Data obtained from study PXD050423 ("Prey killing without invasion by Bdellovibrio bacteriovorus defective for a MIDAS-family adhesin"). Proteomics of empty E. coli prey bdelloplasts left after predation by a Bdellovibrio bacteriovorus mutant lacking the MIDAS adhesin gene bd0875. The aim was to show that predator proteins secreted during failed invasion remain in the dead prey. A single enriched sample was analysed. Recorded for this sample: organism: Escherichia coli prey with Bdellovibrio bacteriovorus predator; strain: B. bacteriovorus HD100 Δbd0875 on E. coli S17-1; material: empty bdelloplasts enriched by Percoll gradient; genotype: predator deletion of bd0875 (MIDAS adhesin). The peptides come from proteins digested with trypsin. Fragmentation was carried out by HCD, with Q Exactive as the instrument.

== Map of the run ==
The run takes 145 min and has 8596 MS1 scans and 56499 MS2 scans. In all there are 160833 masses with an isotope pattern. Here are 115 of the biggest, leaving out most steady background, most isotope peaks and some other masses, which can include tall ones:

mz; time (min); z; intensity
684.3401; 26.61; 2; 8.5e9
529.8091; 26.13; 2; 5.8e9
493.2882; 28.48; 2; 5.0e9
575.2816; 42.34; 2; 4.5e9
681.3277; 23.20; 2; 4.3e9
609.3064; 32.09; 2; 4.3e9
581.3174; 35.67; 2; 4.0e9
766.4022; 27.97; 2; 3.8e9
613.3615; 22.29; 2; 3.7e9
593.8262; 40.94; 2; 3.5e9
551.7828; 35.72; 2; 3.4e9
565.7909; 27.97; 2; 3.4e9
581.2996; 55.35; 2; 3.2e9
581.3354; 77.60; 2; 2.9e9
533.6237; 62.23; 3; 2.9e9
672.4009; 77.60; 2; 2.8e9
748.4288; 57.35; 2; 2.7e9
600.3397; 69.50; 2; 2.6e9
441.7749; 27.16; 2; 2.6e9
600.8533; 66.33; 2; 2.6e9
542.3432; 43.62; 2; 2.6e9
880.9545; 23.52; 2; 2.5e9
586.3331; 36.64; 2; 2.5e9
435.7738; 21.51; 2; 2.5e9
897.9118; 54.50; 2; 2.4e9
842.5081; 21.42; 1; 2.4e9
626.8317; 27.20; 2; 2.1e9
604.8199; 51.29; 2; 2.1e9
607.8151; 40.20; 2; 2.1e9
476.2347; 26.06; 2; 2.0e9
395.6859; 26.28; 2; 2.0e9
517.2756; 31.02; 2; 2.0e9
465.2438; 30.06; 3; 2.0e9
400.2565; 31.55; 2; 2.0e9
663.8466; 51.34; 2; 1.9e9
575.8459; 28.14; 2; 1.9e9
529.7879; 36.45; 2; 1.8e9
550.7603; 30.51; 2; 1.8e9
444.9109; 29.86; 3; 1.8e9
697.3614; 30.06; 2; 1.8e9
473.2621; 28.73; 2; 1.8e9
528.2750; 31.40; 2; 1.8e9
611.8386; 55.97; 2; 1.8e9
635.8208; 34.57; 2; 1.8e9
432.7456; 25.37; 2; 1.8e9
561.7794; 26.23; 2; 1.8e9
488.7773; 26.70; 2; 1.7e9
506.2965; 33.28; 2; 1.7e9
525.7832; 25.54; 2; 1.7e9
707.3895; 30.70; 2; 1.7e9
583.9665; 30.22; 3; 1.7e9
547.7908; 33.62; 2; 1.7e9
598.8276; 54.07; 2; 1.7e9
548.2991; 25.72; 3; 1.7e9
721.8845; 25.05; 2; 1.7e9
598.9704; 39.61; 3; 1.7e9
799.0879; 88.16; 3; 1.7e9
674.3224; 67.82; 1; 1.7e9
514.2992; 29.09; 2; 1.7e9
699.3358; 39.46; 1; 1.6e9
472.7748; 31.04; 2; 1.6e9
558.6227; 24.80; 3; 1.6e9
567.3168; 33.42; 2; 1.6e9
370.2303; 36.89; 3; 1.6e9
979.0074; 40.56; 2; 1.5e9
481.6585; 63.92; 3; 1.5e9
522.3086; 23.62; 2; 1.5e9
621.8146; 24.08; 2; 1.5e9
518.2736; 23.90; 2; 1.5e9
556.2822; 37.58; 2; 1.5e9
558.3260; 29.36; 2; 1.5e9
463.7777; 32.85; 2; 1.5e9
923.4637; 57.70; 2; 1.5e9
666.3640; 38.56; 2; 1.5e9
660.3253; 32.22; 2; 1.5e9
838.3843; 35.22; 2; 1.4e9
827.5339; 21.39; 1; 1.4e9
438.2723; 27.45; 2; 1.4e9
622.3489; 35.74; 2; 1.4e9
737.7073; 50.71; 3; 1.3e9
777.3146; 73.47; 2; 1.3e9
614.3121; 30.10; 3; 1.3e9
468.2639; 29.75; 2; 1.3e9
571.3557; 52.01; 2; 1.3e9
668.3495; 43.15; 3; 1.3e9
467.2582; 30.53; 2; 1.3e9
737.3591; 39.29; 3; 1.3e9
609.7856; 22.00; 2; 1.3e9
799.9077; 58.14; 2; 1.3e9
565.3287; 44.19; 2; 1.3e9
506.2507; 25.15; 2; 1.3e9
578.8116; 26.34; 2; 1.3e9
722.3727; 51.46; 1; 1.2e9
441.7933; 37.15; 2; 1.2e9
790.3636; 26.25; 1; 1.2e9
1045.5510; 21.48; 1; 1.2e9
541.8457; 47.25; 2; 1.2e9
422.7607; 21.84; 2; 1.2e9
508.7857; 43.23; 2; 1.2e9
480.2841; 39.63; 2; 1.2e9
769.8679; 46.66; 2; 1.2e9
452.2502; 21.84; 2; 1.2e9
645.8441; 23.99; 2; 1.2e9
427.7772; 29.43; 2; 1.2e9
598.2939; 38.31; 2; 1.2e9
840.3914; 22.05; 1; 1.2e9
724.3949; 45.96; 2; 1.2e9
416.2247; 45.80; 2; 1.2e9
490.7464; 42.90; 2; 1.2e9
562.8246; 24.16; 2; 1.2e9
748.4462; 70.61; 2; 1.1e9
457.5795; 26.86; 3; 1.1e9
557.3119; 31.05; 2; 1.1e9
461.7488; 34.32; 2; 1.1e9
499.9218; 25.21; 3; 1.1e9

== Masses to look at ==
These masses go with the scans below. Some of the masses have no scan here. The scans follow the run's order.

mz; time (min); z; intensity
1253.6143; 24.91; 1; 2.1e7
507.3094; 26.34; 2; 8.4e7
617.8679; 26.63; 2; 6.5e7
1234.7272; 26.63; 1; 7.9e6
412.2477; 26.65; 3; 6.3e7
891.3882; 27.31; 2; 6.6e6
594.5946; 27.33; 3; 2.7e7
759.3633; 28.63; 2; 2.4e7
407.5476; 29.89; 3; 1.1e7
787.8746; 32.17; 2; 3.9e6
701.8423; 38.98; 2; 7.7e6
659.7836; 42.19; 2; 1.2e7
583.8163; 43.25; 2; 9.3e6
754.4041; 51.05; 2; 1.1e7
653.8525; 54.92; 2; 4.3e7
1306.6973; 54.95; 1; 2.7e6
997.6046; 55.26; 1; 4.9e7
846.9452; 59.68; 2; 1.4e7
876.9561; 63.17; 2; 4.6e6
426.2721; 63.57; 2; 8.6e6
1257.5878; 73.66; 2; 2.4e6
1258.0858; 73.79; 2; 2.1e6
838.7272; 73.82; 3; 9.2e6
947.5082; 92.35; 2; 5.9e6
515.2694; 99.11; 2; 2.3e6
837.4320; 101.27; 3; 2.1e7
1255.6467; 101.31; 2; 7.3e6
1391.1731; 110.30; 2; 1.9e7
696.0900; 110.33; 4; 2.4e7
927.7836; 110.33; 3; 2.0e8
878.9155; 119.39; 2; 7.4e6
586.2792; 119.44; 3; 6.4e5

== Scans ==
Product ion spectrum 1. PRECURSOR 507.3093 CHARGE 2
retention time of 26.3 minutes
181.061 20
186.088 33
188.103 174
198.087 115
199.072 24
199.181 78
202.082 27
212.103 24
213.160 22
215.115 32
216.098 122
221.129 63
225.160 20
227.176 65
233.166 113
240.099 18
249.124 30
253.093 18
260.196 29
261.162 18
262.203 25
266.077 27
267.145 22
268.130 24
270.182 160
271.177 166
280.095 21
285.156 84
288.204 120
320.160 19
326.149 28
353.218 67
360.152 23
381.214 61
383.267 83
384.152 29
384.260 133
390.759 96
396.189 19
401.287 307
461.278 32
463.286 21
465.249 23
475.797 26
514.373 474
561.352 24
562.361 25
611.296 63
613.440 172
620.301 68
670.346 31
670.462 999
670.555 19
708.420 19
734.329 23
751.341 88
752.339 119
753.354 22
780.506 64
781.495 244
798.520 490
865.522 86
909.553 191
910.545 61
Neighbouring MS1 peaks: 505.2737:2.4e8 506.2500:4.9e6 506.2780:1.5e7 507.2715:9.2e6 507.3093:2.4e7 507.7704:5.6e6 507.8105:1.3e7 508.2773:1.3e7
Labelled peaks: 288.204 -> y(2) | 401.287 -> y(3) | 514.373 -> y(4) | 613.440 -> y(5) | 670.462 -> y(6) | 798.520 -> y(7) | 216.098 -> b(2) | 271.177 -> y(2)-NH3 | 384.260 -> y(3)-NH3 | 781.495 -> y(7)-NH3 | 198.087 -> b(2)-H2O | 199.072 -> b(2)-NH3 | 326.149 -> b(3)-H2O | 384.152 -> b(4)-NH3 | 188.103 -> a(2) | 186.088 -> internal QG | 199.181 -> internal IL-CO | 213.160 -> internal VI | 227.176 -> internal IL | 270.182 -> internal GVI | 285.156 -> internal QGV | 383.267 -> internal GVIL
Leading candidate: NTQGVILIR (very high, 99%)

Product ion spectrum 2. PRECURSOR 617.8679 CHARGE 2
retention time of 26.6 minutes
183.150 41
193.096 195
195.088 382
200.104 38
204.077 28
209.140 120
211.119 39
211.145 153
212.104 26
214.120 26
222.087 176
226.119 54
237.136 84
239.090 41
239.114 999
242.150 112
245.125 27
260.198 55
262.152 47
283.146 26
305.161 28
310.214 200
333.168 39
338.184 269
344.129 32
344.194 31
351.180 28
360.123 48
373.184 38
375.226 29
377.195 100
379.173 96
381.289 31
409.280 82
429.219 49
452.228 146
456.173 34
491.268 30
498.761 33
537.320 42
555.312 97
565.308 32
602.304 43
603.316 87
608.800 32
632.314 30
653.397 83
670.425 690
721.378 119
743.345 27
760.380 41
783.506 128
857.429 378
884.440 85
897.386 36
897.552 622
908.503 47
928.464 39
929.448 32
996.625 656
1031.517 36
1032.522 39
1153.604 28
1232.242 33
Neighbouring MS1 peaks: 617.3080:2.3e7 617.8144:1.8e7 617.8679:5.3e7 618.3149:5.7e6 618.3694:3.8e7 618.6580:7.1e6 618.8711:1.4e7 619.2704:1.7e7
Labelled peaks: 262.152 -> y(2) | 670.425 -> y(6) | 783.506 -> y(7) | 897.552 -> y(8) | 996.625 -> y(9) | 239.114 -> b(2) | 338.184 -> b(3) | 452.228 -> b(4) | 565.308 -> b(5) | 245.125 -> y(2)-NH3 | 344.194 -> y(3)-NH3 | 653.397 -> y(6)-NH3 | 211.119 -> a(2) | 183.150 -> internal IP-CO | 209.140 -> internal HV-CO | 211.145 -> internal IP | 214.120 -> internal VN | 237.136 -> internal HV | 310.214 -> internal PLV | 351.180 -> internal HVN | 409.280 -> internal PLVV
Leading candidate: THVNIPLVVSR (very high, 99%)

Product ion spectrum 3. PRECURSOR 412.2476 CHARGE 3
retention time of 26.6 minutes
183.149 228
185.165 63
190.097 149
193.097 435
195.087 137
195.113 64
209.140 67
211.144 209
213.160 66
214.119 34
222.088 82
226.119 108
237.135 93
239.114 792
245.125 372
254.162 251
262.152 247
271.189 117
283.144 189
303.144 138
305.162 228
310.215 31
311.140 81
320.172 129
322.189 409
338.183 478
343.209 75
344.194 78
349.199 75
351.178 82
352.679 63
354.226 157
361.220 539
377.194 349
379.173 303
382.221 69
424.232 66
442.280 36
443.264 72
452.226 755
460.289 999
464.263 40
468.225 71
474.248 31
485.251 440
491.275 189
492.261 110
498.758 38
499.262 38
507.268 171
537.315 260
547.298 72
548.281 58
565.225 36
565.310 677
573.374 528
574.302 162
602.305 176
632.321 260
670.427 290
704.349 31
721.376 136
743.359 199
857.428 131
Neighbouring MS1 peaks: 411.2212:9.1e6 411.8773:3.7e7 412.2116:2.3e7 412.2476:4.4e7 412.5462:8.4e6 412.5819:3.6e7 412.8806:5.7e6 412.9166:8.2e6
The same neutral mass as scan 2, at another charge and at about the same time. The peaks in common include that scan's b(2), b(3), b(4), b(5), y(2) and y(6).
Labelled peaks: 262.152 -> y(2) | 361.220 -> y(3) | 460.289 -> y(4) | 573.374 -> y(5) | 670.427 -> y(6) | 239.114 -> b(2) | 338.183 -> b(3) | 452.226 -> b(4) | 565.310 -> b(5) | 245.125 -> y(2)-NH3 | 343.209 -> y(3)-H2O | 344.194 -> y(3)-NH3 | 442.280 -> y(4)-H2O | 443.264 -> y(4)-NH3 | 320.172 -> b(3)-H2O | 547.298 -> b(5)-H2O | 548.281 -> b(5)-NH3 | 424.232 -> a(4) | 537.315 -> a(5) | 183.149 -> internal IP-CO | 185.165 -> internal LV-CO | 209.140 -> internal HV-CO | 211.144 -> internal IP | 213.160 -> internal LV | 214.119 -> internal VN | 237.135 -> internal HV | 310.215 -> internal PLV | 351.178 -> internal HVN | 464.263 -> internal HVNI
Leading candidate: THVNIPLVVSR (very high, 99%)

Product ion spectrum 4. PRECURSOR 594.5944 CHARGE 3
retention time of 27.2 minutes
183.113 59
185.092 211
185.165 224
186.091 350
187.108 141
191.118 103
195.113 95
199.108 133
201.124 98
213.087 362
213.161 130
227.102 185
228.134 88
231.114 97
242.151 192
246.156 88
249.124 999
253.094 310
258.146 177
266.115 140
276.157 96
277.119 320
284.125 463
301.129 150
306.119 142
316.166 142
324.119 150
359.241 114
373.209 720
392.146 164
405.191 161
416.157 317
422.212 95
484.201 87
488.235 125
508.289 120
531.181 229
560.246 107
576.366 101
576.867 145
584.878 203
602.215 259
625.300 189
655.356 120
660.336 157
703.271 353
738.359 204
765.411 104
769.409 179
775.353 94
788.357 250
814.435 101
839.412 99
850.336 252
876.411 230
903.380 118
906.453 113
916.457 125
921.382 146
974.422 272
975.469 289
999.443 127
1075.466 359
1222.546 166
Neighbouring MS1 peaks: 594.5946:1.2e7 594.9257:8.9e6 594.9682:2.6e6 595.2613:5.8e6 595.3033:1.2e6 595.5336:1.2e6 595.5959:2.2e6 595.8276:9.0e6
Labelled peaks: 276.157 -> y(2) | 373.209 -> y(3) | 187.108 -> y(3)^2 | 488.235 -> y(4) | 625.300 -> y(5) | 788.357 -> y(6) | 903.380 -> y(7) | 974.422 -> y(8) | 1075.466 -> y(9) | 1222.546 -> y(10) | 277.119 -> b(2) | 392.146 -> b(3) | 258.146 -> y(2)-H2O | 249.124 -> a(2) | 284.125 -> internal DPA | 316.166 -> internal PAF | 416.157 -> internal DYH | 531.181 -> internal DYHD
Leading candidate: FEDPAFTADYHDPEK (very high, 99%)

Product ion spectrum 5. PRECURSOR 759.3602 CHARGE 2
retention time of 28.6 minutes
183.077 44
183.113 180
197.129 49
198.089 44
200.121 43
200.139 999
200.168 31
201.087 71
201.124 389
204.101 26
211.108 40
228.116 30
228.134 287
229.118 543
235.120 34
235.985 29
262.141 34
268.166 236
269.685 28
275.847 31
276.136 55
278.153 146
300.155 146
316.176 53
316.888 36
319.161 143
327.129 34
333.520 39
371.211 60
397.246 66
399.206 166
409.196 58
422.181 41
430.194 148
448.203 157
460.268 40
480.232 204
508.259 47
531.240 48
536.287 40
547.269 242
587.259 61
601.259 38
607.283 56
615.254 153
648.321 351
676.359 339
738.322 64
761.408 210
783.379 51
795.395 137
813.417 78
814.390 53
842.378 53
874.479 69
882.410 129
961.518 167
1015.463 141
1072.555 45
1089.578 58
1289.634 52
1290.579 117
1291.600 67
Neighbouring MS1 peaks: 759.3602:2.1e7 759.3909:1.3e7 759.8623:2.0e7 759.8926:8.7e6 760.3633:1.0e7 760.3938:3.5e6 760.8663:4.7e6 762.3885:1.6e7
Labelled peaks: 278.153 -> y(2) | 409.196 -> y(3) | 480.232 -> y(4) | 676.359 -> y(6) | 813.417 -> y(7) | 1015.463 -> y(9) | 1290.579 -> y(11) | 228.134 -> b(2) | 842.378 -> b(7) | 211.108 -> b(2)-NH3 | 200.139 -> a(2) | 268.166 -> internal PVA | 399.206 -> internal PVAM
Leading candidate: NIFQSDHPVAMMK (high, 90%)
Apparently also in the isolation window: VEAEQSLITVEGDK (2+), giving 229.118 -> b(2) | 262.141 -> y(2) | 300.155 -> b(3) | 319.161 -> y(3) | 448.203 -> y(4) | 547.269 -> y(5) | 648.321 -> y(6) | 761.408 -> y(7) | 961.518 -> y(9) | 1089.578 -> y(10)

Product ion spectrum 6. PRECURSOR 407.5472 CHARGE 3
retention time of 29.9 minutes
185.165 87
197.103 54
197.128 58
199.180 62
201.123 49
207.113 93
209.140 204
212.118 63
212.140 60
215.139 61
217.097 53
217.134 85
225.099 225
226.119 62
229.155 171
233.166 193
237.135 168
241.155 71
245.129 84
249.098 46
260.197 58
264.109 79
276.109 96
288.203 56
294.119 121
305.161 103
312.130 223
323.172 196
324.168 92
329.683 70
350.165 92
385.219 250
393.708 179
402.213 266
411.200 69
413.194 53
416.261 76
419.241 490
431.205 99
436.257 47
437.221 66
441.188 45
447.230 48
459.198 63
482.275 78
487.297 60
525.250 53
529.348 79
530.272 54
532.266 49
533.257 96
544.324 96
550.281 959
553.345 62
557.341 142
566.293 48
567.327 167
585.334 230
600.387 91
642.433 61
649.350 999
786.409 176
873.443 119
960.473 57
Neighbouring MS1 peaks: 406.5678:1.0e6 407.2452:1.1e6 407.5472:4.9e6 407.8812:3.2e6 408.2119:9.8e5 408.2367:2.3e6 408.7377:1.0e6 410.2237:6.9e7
Labelled peaks: 419.241 -> y(3) | 550.281 -> y(4) | 649.350 -> y(5) | 786.409 -> y(6) | 393.708 -> y(6)^2 | 873.443 -> y(7) | 437.221 -> y(7)^2 | 960.473 -> y(8) | 305.161 -> y(2)-NH3 | 402.213 -> y(3)-NH3 | 533.257 -> y(4)-NH3 | 233.166 -> a(2) | 197.103 -> internal SH-CO | 209.140 -> internal HV-CO | 217.134 -> internal PF-CO | 225.099 -> internal SH | 237.135 -> internal HV | 245.129 -> internal PF | 294.119 -> internal SSH-H2O | 312.130 -> internal SSH | 324.168 -> internal SHV | 411.200 -> internal SSHV | 459.198 -> internal FSSH
Leading candidate: IFSSHVMPFR (very high, 99%)

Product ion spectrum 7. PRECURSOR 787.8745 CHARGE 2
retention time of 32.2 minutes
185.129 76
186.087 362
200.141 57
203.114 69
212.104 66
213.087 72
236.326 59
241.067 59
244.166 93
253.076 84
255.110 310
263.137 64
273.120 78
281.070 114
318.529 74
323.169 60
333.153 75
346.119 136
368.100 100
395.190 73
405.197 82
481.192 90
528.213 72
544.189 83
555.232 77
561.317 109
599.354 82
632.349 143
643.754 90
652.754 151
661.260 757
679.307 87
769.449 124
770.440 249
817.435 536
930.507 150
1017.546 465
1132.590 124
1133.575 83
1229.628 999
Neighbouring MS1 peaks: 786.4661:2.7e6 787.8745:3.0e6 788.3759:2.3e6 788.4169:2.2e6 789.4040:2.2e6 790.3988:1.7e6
Labelled peaks: 561.317 -> y(4) | 632.349 -> y(5) | 817.435 -> y(7) | 930.507 -> y(8) | 1017.546 -> y(9) | 1132.590 -> y(10) | 1229.628 -> y(11) | 186.087 -> b(2) | 346.119 -> b(3) | 185.129 -> internal AL | 213.087 -> internal PD
Leading candidate: GQC(cam)PDSINAALIC(cam)R (very high, 99%)

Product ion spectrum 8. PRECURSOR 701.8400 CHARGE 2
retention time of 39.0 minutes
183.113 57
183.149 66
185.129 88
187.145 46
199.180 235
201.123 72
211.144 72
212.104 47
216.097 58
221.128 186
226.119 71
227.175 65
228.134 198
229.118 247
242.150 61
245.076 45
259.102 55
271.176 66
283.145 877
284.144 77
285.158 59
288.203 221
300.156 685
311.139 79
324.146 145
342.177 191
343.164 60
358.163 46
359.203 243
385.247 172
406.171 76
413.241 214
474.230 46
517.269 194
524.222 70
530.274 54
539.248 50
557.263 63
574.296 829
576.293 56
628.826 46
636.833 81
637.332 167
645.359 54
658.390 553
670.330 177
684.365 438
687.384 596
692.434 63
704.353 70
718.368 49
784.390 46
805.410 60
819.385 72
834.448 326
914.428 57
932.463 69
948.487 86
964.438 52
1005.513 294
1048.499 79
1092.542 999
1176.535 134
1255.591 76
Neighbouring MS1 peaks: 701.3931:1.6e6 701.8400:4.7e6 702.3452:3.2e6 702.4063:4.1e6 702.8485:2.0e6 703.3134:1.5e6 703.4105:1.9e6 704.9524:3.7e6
Labelled peaks: 359.203 -> y(3) | 517.269 -> y(5) | 574.296 -> y(6) | 687.384 -> y(7) | 834.448 -> y(8) | 948.487 -> y(9) | 1005.513 -> y(10) | 1092.542 -> y(11) | 311.139 -> b(2) | 342.177 -> y(3)-NH3 | 557.263 -> y(6)-NH3 | 283.145 -> a(2) | 216.097 -> internal GGT | 228.134 -> internal LGG | 259.102 -> internal SGN | 343.164 -> internal GTPS | 406.171 -> internal SGNF
Leading candidate: FYSGNFLGGTPSR (very high, 99%)

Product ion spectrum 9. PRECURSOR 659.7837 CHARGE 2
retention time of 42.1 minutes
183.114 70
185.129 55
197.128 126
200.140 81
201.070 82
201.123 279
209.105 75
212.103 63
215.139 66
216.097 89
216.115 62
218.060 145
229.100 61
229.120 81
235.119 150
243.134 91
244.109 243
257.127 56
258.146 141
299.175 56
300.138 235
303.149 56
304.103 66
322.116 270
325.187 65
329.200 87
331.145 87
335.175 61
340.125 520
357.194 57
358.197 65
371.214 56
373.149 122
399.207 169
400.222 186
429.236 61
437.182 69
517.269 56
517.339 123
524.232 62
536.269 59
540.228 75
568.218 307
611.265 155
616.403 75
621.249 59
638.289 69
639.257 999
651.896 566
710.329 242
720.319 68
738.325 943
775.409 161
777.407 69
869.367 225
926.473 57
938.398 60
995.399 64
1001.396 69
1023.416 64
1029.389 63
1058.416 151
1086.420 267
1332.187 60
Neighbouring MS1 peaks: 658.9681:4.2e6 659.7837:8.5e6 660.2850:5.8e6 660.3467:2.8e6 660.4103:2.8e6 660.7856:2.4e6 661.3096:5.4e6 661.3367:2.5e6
Labelled peaks: 340.125 -> b(3) | 437.182 -> b(4) | 568.218 -> b(5) | 639.257 -> b(6) | 738.325 -> b(7) | 869.367 -> b(8) | 1029.389 -> b(9) | 1086.420 -> b(10) | 215.139 -> y(2)-H2O | 322.116 -> b(3)-H2O | 621.249 -> b(6)-H2O | 720.319 -> b(7)-H2O | 540.228 -> a(5) | 611.265 -> a(6) | 710.329 -> a(7) | 1001.396 -> a(9) | 218.060 -> internal C(cam)G | 229.100 -> internal PM | 235.119 -> internal HP | 300.138 -> internal PMA | 331.145 -> internal C(cam)GI | 399.207 -> internal PMAV
Leading candidate: DSHPMAVMC(cam)GIT (very high, 99%)

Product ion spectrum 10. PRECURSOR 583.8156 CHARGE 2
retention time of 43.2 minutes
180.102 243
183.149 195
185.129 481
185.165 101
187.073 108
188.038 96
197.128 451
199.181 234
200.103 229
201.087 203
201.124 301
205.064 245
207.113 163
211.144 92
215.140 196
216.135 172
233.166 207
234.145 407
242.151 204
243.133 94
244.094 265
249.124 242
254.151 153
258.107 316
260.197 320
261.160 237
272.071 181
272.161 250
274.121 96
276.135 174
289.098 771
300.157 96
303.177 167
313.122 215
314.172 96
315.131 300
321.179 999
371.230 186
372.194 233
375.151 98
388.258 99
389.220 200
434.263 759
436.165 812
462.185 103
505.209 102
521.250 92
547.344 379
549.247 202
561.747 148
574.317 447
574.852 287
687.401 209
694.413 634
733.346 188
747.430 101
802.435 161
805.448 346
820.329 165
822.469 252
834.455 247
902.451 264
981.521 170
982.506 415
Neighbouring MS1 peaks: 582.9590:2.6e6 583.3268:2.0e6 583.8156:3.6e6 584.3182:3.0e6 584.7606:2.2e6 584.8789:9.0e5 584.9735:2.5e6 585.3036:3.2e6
Labelled peaks: 234.145 -> y(2) | 321.179 -> y(3) | 434.263 -> y(4) | 547.344 -> y(5) | 694.413 -> y(6) | 822.469 -> y(7) | 982.506 -> y(8) | 185.129 -> b(2) | 216.135 -> y(2)-H2O | 805.448 -> y(7)-NH3 | 389.220 -> internal QFI | 436.165 -> internal C(cam)QF | 549.247 -> internal LC(cam)QF
Leading candidate: ALC(cam)QFILSSK (very high, 99%)

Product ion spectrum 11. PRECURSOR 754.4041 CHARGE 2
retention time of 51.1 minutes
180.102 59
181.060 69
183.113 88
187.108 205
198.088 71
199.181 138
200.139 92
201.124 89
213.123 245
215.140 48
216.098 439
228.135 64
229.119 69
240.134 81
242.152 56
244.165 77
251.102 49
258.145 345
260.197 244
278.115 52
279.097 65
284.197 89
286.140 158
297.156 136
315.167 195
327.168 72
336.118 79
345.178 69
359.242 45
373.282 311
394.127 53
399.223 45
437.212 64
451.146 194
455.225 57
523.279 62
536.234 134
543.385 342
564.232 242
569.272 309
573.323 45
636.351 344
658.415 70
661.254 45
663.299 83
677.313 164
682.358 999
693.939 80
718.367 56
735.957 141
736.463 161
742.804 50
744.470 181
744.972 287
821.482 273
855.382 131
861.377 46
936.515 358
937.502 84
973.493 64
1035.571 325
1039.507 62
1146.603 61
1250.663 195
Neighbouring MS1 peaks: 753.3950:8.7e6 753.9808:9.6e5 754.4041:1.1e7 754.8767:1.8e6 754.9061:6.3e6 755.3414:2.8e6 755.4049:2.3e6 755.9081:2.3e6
Labelled peaks: 260.197 -> y(2) | 373.282 -> y(3) | 543.385 -> y(5) | 658.415 -> y(6) | 821.482 -> y(7) | 936.515 -> y(8) | 1035.571 -> y(9) | 1250.663 -> y(11) | 258.145 -> b(3) | 345.178 -> b(4) | 1146.603 -> y(10)-NH3 | 573.323 -> y(10)-H2O^2 | 240.134 -> b(3)-H2O | 327.168 -> b(4)-H2O | 455.225 -> b(5)-H2O | 284.197 -> internal GII | 286.140 -> internal DGI | 297.156 -> internal VSQ-H2O | 315.167 -> internal VSQ | 336.118 -> internal YDG | 394.127 -> internal DYD | 399.223 -> internal DGII | 451.146 -> internal DYDG
Leading candidate: SAVSQVDYDGIILK (very high, 98%)

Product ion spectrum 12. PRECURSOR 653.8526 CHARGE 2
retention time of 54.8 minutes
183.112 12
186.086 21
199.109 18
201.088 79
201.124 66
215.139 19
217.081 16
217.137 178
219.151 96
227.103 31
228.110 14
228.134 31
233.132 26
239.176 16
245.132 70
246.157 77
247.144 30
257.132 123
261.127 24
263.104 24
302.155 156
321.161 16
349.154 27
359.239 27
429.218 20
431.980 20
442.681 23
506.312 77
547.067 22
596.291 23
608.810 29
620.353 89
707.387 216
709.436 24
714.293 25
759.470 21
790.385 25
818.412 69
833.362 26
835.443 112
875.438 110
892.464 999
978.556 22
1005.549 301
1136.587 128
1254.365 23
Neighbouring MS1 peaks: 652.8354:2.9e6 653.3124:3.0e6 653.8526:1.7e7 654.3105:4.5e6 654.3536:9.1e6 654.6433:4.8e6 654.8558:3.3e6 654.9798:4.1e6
Labelled peaks: 246.157 -> y(2) | 359.239 -> y(3) | 506.312 -> y(4) | 620.353 -> y(5) | 707.387 -> y(6) | 835.443 -> y(7) | 892.464 -> y(8) | 1005.549 -> y(9) | 1136.587 -> y(10) | 302.155 -> b(3) | 818.412 -> y(7)-NH3 | 875.438 -> y(8)-NH3 | 186.086 -> internal GQ | 217.137 -> internal IM-CO | 245.132 -> internal IM | 349.154 -> internal SNF
Leading candidate: GIMLGQSNFLAR (very high, 99%)

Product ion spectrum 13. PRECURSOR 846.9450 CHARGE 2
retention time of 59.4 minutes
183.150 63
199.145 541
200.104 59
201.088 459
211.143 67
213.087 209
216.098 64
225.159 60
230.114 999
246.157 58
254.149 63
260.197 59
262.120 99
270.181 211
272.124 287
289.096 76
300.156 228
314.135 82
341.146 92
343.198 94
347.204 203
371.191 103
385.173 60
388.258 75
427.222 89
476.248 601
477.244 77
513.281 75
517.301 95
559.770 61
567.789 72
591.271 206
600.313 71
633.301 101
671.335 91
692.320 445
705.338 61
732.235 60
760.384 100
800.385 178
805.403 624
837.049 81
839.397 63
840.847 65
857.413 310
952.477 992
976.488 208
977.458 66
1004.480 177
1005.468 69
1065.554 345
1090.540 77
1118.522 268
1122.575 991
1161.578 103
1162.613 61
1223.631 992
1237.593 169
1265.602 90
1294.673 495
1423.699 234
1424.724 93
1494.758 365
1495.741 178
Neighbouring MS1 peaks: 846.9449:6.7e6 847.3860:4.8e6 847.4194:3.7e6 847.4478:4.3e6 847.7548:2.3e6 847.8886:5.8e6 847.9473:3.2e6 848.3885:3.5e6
Labelled peaks: 246.157 -> y(2) | 347.204 -> y(3) | 476.248 -> y(4) | 591.271 -> y(5) | 692.320 -> y(6) | 805.403 -> y(7) | 952.477 -> y(8) | 1065.554 -> y(9) | 1122.575 -> y(10) | 1223.631 -> y(11) | 1294.673 -> y(12) | 1423.699 -> y(13) | 1494.758 -> y(14) | 199.145 -> b(2) | 270.181 -> b(3) | 201.088 -> internal AE | 230.114 -> internal ATG | 272.124 -> internal AEA | 300.156 -> internal VAE | 343.198 -> internal ATGL | 371.191 -> internal VAEA
Leading candidate: VVAEATGLFLTDETAR (very high, 99%)

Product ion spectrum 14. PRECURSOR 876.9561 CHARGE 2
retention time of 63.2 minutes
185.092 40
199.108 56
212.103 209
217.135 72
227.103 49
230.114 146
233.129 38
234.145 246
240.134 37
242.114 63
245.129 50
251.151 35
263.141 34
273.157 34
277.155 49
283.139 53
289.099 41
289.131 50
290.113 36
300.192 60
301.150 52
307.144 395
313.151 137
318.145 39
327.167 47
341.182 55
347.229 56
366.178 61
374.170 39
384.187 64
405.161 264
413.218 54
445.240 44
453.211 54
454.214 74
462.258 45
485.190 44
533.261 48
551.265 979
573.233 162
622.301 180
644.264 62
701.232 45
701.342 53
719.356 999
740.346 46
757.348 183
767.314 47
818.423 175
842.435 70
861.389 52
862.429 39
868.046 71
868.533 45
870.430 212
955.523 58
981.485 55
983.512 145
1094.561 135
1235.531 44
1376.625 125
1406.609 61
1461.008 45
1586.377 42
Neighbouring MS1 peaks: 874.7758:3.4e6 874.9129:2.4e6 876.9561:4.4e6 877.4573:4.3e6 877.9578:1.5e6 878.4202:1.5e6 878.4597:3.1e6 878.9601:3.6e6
Labelled peaks: 307.144 -> y(2) | 454.214 -> y(3) | 551.265 -> y(4) | 622.301 -> y(5) | 719.356 -> y(6) | 818.423 -> y(7) | 981.485 -> y(8) | 1094.561 -> y(9) | 230.114 -> b(3) | 301.150 -> b(4) | 289.131 -> y(2)-H2O | 212.103 -> b(3)-H2O | 283.139 -> b(4)-H2O | 384.187 -> b(5)-H2O | 273.157 -> a(4) | 217.135 -> internal PF-CO | 245.129 -> internal PF | 263.141 -> internal YV | 277.155 -> internal IY | 300.192 -> internal SVI | 405.161 -> internal PFC(cam) | 413.218 -> internal PAPF
Leading candidate: ATGATASVIYVPAPFC(cam)K (very high, 99%)

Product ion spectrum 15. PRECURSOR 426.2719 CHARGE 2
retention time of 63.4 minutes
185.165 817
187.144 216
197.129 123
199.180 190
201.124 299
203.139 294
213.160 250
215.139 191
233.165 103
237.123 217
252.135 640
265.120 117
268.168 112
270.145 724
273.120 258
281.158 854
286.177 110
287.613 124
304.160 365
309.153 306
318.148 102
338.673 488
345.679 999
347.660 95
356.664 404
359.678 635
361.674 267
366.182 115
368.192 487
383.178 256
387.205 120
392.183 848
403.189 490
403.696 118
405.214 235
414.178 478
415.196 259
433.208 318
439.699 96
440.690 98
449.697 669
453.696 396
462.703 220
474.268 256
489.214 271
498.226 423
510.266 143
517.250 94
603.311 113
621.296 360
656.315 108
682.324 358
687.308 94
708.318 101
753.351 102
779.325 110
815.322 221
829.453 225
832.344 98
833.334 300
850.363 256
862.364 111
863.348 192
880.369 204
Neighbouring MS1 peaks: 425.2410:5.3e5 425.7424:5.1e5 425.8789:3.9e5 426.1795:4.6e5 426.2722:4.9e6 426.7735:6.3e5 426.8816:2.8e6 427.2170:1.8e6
Labelled peaks: 366.182 -> b(3)
Leading candidate: IHDLIIK (low, 40%)

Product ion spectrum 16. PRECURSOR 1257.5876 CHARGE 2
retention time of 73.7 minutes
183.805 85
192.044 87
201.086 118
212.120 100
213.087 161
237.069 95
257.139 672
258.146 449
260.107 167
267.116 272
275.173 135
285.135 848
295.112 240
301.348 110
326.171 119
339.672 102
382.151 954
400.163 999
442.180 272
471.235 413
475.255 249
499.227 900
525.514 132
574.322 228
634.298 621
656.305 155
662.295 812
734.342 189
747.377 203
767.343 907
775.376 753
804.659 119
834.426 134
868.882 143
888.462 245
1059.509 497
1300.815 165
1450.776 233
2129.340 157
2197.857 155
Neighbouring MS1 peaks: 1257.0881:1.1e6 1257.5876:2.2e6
Labelled peaks: 275.173 -> y(2) | 475.255 -> y(4) | 574.322 -> y(5) | 734.342 -> y(6) | 1059.509 -> y(9) | 285.135 -> b(2) | 400.163 -> b(3) | 499.227 -> b(4) | 662.295 -> b(5) | 775.376 -> b(6) | 888.462 -> b(7) | 258.146 -> y(2)-NH3 | 382.151 -> b(3)-H2O | 767.343 -> b(13)-H2O^2 | 257.139 -> a(2) | 471.235 -> a(4) | 634.298 -> a(5) | 201.086 -> internal AE | 213.087 -> internal PD | 260.107 -> internal C(cam)V | 326.171 -> internal PDI | 656.305 -> internal PDIC(cam)VA
Leading candidate: HFDVYILSDSYNPDIC(cam)VAEQK via the M+1 peak (very high, 98%)

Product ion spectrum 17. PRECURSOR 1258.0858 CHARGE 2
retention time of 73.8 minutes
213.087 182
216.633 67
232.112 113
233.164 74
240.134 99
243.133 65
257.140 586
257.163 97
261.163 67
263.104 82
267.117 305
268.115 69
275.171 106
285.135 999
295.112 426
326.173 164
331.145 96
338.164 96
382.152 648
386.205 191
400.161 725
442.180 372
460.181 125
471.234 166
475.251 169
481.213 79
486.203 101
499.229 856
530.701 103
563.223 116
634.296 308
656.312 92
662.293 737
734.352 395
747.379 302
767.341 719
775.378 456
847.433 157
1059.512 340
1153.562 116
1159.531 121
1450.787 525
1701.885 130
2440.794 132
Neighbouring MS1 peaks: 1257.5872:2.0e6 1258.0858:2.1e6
Labelled peaks: 275.171 -> y(2) | 475.251 -> y(4) | 734.352 -> y(6) | 847.433 -> y(7) | 1059.512 -> y(9) | 285.135 -> b(2) | 400.161 -> b(3) | 499.229 -> b(4) | 662.293 -> b(5) | 775.378 -> b(6) | 257.163 -> y(2)-H2O | 386.205 -> y(3)-H2O | 382.152 -> b(3)-H2O | 1159.531 -> b(10)-H2O | 257.140 -> a(2) | 471.234 -> a(4) | 634.296 -> a(5) | 747.379 -> a(6) | 213.087 -> internal PD | 263.104 -> internal FD | 326.173 -> internal PDI | 331.145 -> internal C(cam)VA | 486.203 -> internal PDIC(cam)
Leading candidate: HFDVYILSDSYNPDIC(cam)VAEQK via the M+2 peak (high, 85%) / HFDVYILSDSYN(deam)PDIC(cam)VAEQK via the M+1 peak (very low, 15%)

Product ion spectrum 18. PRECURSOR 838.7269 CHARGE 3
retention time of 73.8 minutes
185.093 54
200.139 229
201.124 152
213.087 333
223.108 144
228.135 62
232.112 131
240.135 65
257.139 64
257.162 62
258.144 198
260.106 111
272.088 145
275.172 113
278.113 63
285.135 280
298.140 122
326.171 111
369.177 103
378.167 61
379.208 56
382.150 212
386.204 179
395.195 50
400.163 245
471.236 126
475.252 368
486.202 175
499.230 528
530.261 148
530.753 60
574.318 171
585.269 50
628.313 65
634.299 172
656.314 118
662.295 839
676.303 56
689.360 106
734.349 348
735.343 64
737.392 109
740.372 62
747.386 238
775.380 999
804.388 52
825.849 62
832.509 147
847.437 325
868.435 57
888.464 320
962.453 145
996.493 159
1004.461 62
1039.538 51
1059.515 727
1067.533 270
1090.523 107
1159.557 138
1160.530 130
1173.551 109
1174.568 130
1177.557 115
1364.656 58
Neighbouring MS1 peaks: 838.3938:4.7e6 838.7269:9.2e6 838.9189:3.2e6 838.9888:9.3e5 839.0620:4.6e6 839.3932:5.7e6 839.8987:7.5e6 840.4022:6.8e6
Labelled peaks: 275.172 -> y(2) | 475.252 -> y(4) | 574.318 -> y(5) | 734.349 -> y(6) | 847.437 -> y(7) | 1059.515 -> y(9) | 530.261 -> y(9)^2 | 1173.551 -> y(10) | 285.135 -> b(2) | 400.163 -> b(3) | 499.230 -> b(4) | 662.295 -> b(5) | 775.380 -> b(6) | 888.464 -> b(7) | 1090.523 -> b(9) | 1177.557 -> b(10) | 257.162 -> y(2)-H2O | 258.144 -> y(2)-NH3 | 386.204 -> y(3)-H2O | 382.150 -> b(3)-H2O | 257.139 -> a(2) | 471.236 -> a(4) | 634.299 -> a(5) | 747.386 -> a(6) | 185.093 -> internal PD-CO | 201.124 -> internal LS | 213.087 -> internal PD | 232.112 -> internal C(cam)V-CO | 260.106 -> internal C(cam)V | 278.113 -> internal YN | 326.171 -> internal PDI | 378.167 -> internal DVY | 486.202 -> internal PDIC(cam) | 585.269 -> internal PDIC(cam)V | 656.314 -> internal PDIC(cam)VA
Leading candidate: HFDVYILSDSYNPDIC(cam)VAEQK via the M+1 peak (very high, 98%)

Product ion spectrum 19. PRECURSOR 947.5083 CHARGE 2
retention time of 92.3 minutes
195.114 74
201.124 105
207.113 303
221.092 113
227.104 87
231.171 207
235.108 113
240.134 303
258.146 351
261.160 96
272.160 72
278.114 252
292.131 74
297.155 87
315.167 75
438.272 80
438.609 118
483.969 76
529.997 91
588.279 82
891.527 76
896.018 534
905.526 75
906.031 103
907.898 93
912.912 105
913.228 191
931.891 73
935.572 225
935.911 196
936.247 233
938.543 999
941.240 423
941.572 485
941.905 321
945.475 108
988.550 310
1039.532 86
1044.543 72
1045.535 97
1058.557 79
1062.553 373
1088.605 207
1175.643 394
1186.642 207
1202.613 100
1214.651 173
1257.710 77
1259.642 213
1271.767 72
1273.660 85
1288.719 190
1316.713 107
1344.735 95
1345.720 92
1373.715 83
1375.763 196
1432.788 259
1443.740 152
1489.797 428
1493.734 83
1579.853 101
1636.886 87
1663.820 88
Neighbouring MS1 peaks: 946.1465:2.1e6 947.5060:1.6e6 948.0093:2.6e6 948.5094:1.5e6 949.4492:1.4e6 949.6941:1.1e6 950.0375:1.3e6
Labelled peaks: 231.171 -> y(2) | 1062.553 -> y(10) | 1175.643 -> y(11) | 1288.719 -> y(12) | 1375.763 -> y(13) | 1432.788 -> y(14) | 1489.797 -> y(15) | 1636.886 -> y(16) | 258.146 -> b(3) | 988.550 -> b(10) | 1214.651 -> b(12) | 1443.740 -> b(15) | 1663.820 -> b(17) | 1044.543 -> y(10)-H2O | 1045.535 -> y(10)-NH3 | 240.134 -> b(3)-H2O | 588.279 -> b(7)-H2O | 278.114 -> internal GYG | 292.131 -> internal SFG | 315.167 -> internal GGSL
Leading candidate: GLSFGGSLIRPEATGYGLV (very high, 99%)

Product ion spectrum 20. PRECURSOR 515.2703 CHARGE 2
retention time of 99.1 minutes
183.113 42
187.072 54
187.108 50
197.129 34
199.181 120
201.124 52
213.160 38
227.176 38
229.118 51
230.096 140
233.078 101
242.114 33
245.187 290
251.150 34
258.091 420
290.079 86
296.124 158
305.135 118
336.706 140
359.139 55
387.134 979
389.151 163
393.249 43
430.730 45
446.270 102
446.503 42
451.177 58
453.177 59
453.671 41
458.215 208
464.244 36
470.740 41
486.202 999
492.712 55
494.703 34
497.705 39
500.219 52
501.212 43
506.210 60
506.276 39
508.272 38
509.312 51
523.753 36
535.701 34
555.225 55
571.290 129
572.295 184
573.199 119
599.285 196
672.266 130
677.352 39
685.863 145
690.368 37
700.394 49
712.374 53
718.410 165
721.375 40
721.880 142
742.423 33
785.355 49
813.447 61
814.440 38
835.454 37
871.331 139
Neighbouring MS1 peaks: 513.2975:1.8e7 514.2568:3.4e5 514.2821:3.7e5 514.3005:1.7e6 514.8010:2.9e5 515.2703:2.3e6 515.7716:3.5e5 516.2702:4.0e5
Labelled peaks: 245.187 -> y(2) | 187.072 -> b(2) | 573.199 -> b(5) | 672.266 -> b(6) | 785.355 -> b(7) | 227.176 -> y(2)-H2O
Leading candidate: DAPC(cam)EVILL (low, 60%)

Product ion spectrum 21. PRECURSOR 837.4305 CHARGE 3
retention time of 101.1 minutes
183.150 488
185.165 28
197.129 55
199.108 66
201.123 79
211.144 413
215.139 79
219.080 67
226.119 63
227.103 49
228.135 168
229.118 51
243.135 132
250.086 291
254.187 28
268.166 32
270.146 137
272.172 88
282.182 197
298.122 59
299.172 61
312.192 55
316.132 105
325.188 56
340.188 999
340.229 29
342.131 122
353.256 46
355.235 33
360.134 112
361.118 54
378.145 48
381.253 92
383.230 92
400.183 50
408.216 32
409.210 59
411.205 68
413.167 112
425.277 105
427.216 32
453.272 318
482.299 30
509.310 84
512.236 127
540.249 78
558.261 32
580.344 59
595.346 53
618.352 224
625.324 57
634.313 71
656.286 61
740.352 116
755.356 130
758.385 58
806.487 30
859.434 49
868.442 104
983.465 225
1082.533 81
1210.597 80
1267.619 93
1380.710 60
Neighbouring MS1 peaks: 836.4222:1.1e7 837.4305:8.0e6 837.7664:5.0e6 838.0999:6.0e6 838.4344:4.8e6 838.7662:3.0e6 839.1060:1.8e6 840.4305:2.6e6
Labelled peaks: 250.086 -> y(2) | 378.145 -> y(3) | 758.385 -> y(7) | 859.434 -> y(8) | 656.286 -> b(6) | 755.356 -> b(7) | 868.442 -> b(8) | 983.465 -> b(9) | 1082.533 -> b(10) | 1210.597 -> b(11) | 1267.619 -> b(12) | 634.313 -> b(12)^2 | 1380.710 -> b(13) | 360.134 -> y(3)-H2O | 361.118 -> y(3)-NH3 | 226.119 -> b(2)-H2O | 227.103 -> b(2)-NH3 | 270.146 -> internal TPA | 282.182 -> internal PAI | 299.172 -> internal QGI | 342.131 -> internal PED | 381.253 -> internal PAIV | 383.230 -> internal TPAI | 400.183 -> internal DVQG | 413.167 -> internal PEDA | 509.310 -> internal PAIVQ | 512.236 -> internal PEDAV | 580.344 -> internal PAIVQA | 625.324 -> internal PEDAVL
Leading candidate: DKPEDAVLDVQGIATVTPAIVQAC(cam) (very high, 99%)

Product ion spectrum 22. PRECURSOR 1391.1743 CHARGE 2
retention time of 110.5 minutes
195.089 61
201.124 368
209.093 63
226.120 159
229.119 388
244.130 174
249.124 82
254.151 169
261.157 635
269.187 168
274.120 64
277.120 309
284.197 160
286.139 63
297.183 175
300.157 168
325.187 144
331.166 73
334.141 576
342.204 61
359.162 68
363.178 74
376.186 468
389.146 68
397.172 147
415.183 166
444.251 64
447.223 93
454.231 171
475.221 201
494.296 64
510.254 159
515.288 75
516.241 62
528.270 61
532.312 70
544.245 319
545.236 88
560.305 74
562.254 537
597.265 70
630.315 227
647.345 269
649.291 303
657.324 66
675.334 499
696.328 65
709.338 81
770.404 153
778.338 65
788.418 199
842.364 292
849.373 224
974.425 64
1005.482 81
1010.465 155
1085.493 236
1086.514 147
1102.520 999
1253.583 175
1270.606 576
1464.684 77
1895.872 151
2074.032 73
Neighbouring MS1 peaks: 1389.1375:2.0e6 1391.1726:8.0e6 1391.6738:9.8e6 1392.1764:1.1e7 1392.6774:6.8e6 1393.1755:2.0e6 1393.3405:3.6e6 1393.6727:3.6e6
Labelled peaks: 261.157 -> y(2) | 649.291 -> y(5) | 778.338 -> y(6) | 849.373 -> y(7) | 1102.520 -> y(10) | 1270.606 -> y(12) | 1464.684 -> y(14) | 229.119 -> b(2) | 376.186 -> b(3) | 562.254 -> b(5) | 675.334 -> b(6) | 788.418 -> b(7) | 244.130 -> y(2)-NH3 | 545.236 -> y(4)-NH3 | 1085.493 -> y(10)-NH3 | 1253.583 -> y(12)-NH3 | 544.245 -> b(5)-H2O | 657.324 -> b(6)-H2O | 770.404 -> b(7)-H2O | 201.124 -> a(2) | 195.089 -> internal GH | 226.120 -> internal APG | 249.124 -> internal FE-CO | 254.151 -> internal PGV | 274.120 -> internal SW | 277.120 -> internal FE | 284.197 -> internal GLL | 286.139 -> internal LDG | 300.157 -> internal EGL | 325.187 -> internal APGV | 334.141 -> internal FEG | 363.178 -> internal GHPA | 389.146 -> internal SWD | 447.223 -> internal LFEG | 454.231 -> internal PGVAE
Leading candidate: DLFEGLLVSDLDGHPAPGVAESWDNK (very high, 99%)

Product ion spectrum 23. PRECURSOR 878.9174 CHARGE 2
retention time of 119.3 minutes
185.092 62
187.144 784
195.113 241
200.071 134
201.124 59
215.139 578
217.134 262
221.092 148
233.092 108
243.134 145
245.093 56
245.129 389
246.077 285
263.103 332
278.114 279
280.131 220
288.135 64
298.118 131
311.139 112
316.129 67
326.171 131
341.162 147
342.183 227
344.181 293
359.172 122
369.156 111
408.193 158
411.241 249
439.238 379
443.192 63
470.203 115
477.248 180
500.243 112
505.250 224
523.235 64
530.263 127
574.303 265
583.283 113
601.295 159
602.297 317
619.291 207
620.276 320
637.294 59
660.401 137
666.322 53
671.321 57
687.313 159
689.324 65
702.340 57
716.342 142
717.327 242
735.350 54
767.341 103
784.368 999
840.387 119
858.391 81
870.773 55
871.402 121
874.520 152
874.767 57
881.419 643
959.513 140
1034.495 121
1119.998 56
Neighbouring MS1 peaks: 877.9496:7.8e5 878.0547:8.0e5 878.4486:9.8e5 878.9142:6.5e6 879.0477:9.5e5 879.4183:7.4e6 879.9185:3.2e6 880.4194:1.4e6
Labelled peaks: 280.131 -> y(2) | 443.192 -> y(3) | 687.313 -> y(5) | 784.368 -> y(6) | 881.419 -> y(7) | 215.139 -> b(2) | 344.181 -> b(3) | 530.263 -> b(4) | 601.295 -> b(5) | 702.340 -> b(6) | 263.103 -> y(2)-NH3 | 767.341 -> y(6)-NH3 | 326.171 -> b(3)-H2O | 583.283 -> b(5)-H2O | 858.391 -> b(8)-H2O | 187.144 -> a(2) | 341.162 -> internal WAT-H2O | 342.183 -> internal PPF | 359.172 -> internal WAT | 408.193 -> internal PFY | 602.297 -> internal PPPFY | 619.291 -> internal PPFYN | 716.342 -> internal PPPFYN
Leading candidate: TLEWATSSPPPFYNF (very high, 99%)

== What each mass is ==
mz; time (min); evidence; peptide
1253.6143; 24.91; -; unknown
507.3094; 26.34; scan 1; NTQGVILIR
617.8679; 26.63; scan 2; THVNIPLVVSR
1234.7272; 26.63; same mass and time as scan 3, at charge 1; THVNIPLVVSR
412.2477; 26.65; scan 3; THVNIPLVVSR
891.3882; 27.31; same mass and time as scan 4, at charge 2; FEDPAFTADYHDPEK
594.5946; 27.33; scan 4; FEDPAFTADYHDPEK
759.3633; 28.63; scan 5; NIFQSDHPVAMMK
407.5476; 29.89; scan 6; IFSSHVMPFR
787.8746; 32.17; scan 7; GQC(cam)PDSINAALIC(cam)R
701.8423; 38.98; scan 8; FYSGNFLGGTPSR
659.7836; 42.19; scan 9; DSHPMAVMC(cam)GIT
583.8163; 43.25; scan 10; ALC(cam)QFILSSK
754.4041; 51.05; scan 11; SAVSQVDYDGIILK
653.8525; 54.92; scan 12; GIMLGQSNFLAR
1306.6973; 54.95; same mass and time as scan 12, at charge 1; GIMLGQSNFLAR
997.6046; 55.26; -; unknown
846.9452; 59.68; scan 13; VVAEATGLFLTDETAR
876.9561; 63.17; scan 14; ATGATASVIYVPAPFC(cam)K
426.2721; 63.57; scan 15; IHDLIIK (only a guess)
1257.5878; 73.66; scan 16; HFDVYILSDSYNPDIC(cam)VAEQK via the M+1 peak
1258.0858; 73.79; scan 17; HFDVYILSDSYNPDIC(cam)VAEQK via the M+2 peak
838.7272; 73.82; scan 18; HFDVYILSDSYNPDIC(cam)VAEQK via the M+1 peak
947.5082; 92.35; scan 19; GLSFGGSLIRPEATGYGLV
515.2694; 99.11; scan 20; DAPC(cam)EVILL (uncertain)
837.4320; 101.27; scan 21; DKPEDAVLDVQGIATVTPAIVQAC(cam)
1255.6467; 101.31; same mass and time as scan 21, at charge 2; DKPEDAVLDVQGIATVTPAIVQAC(cam)
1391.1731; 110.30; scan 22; DLFEGLLVSDLDGHPAPGVAESWDNK
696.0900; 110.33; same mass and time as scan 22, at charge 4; DLFEGLLVSDLDGHPAPGVAESWDNK
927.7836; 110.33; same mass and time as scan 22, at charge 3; DLFEGLLVSDLDGHPAPGVAESWDNK
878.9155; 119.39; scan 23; TLEWATSSPPPFYNF
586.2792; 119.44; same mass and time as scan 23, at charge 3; TLEWATSSPPPFYNF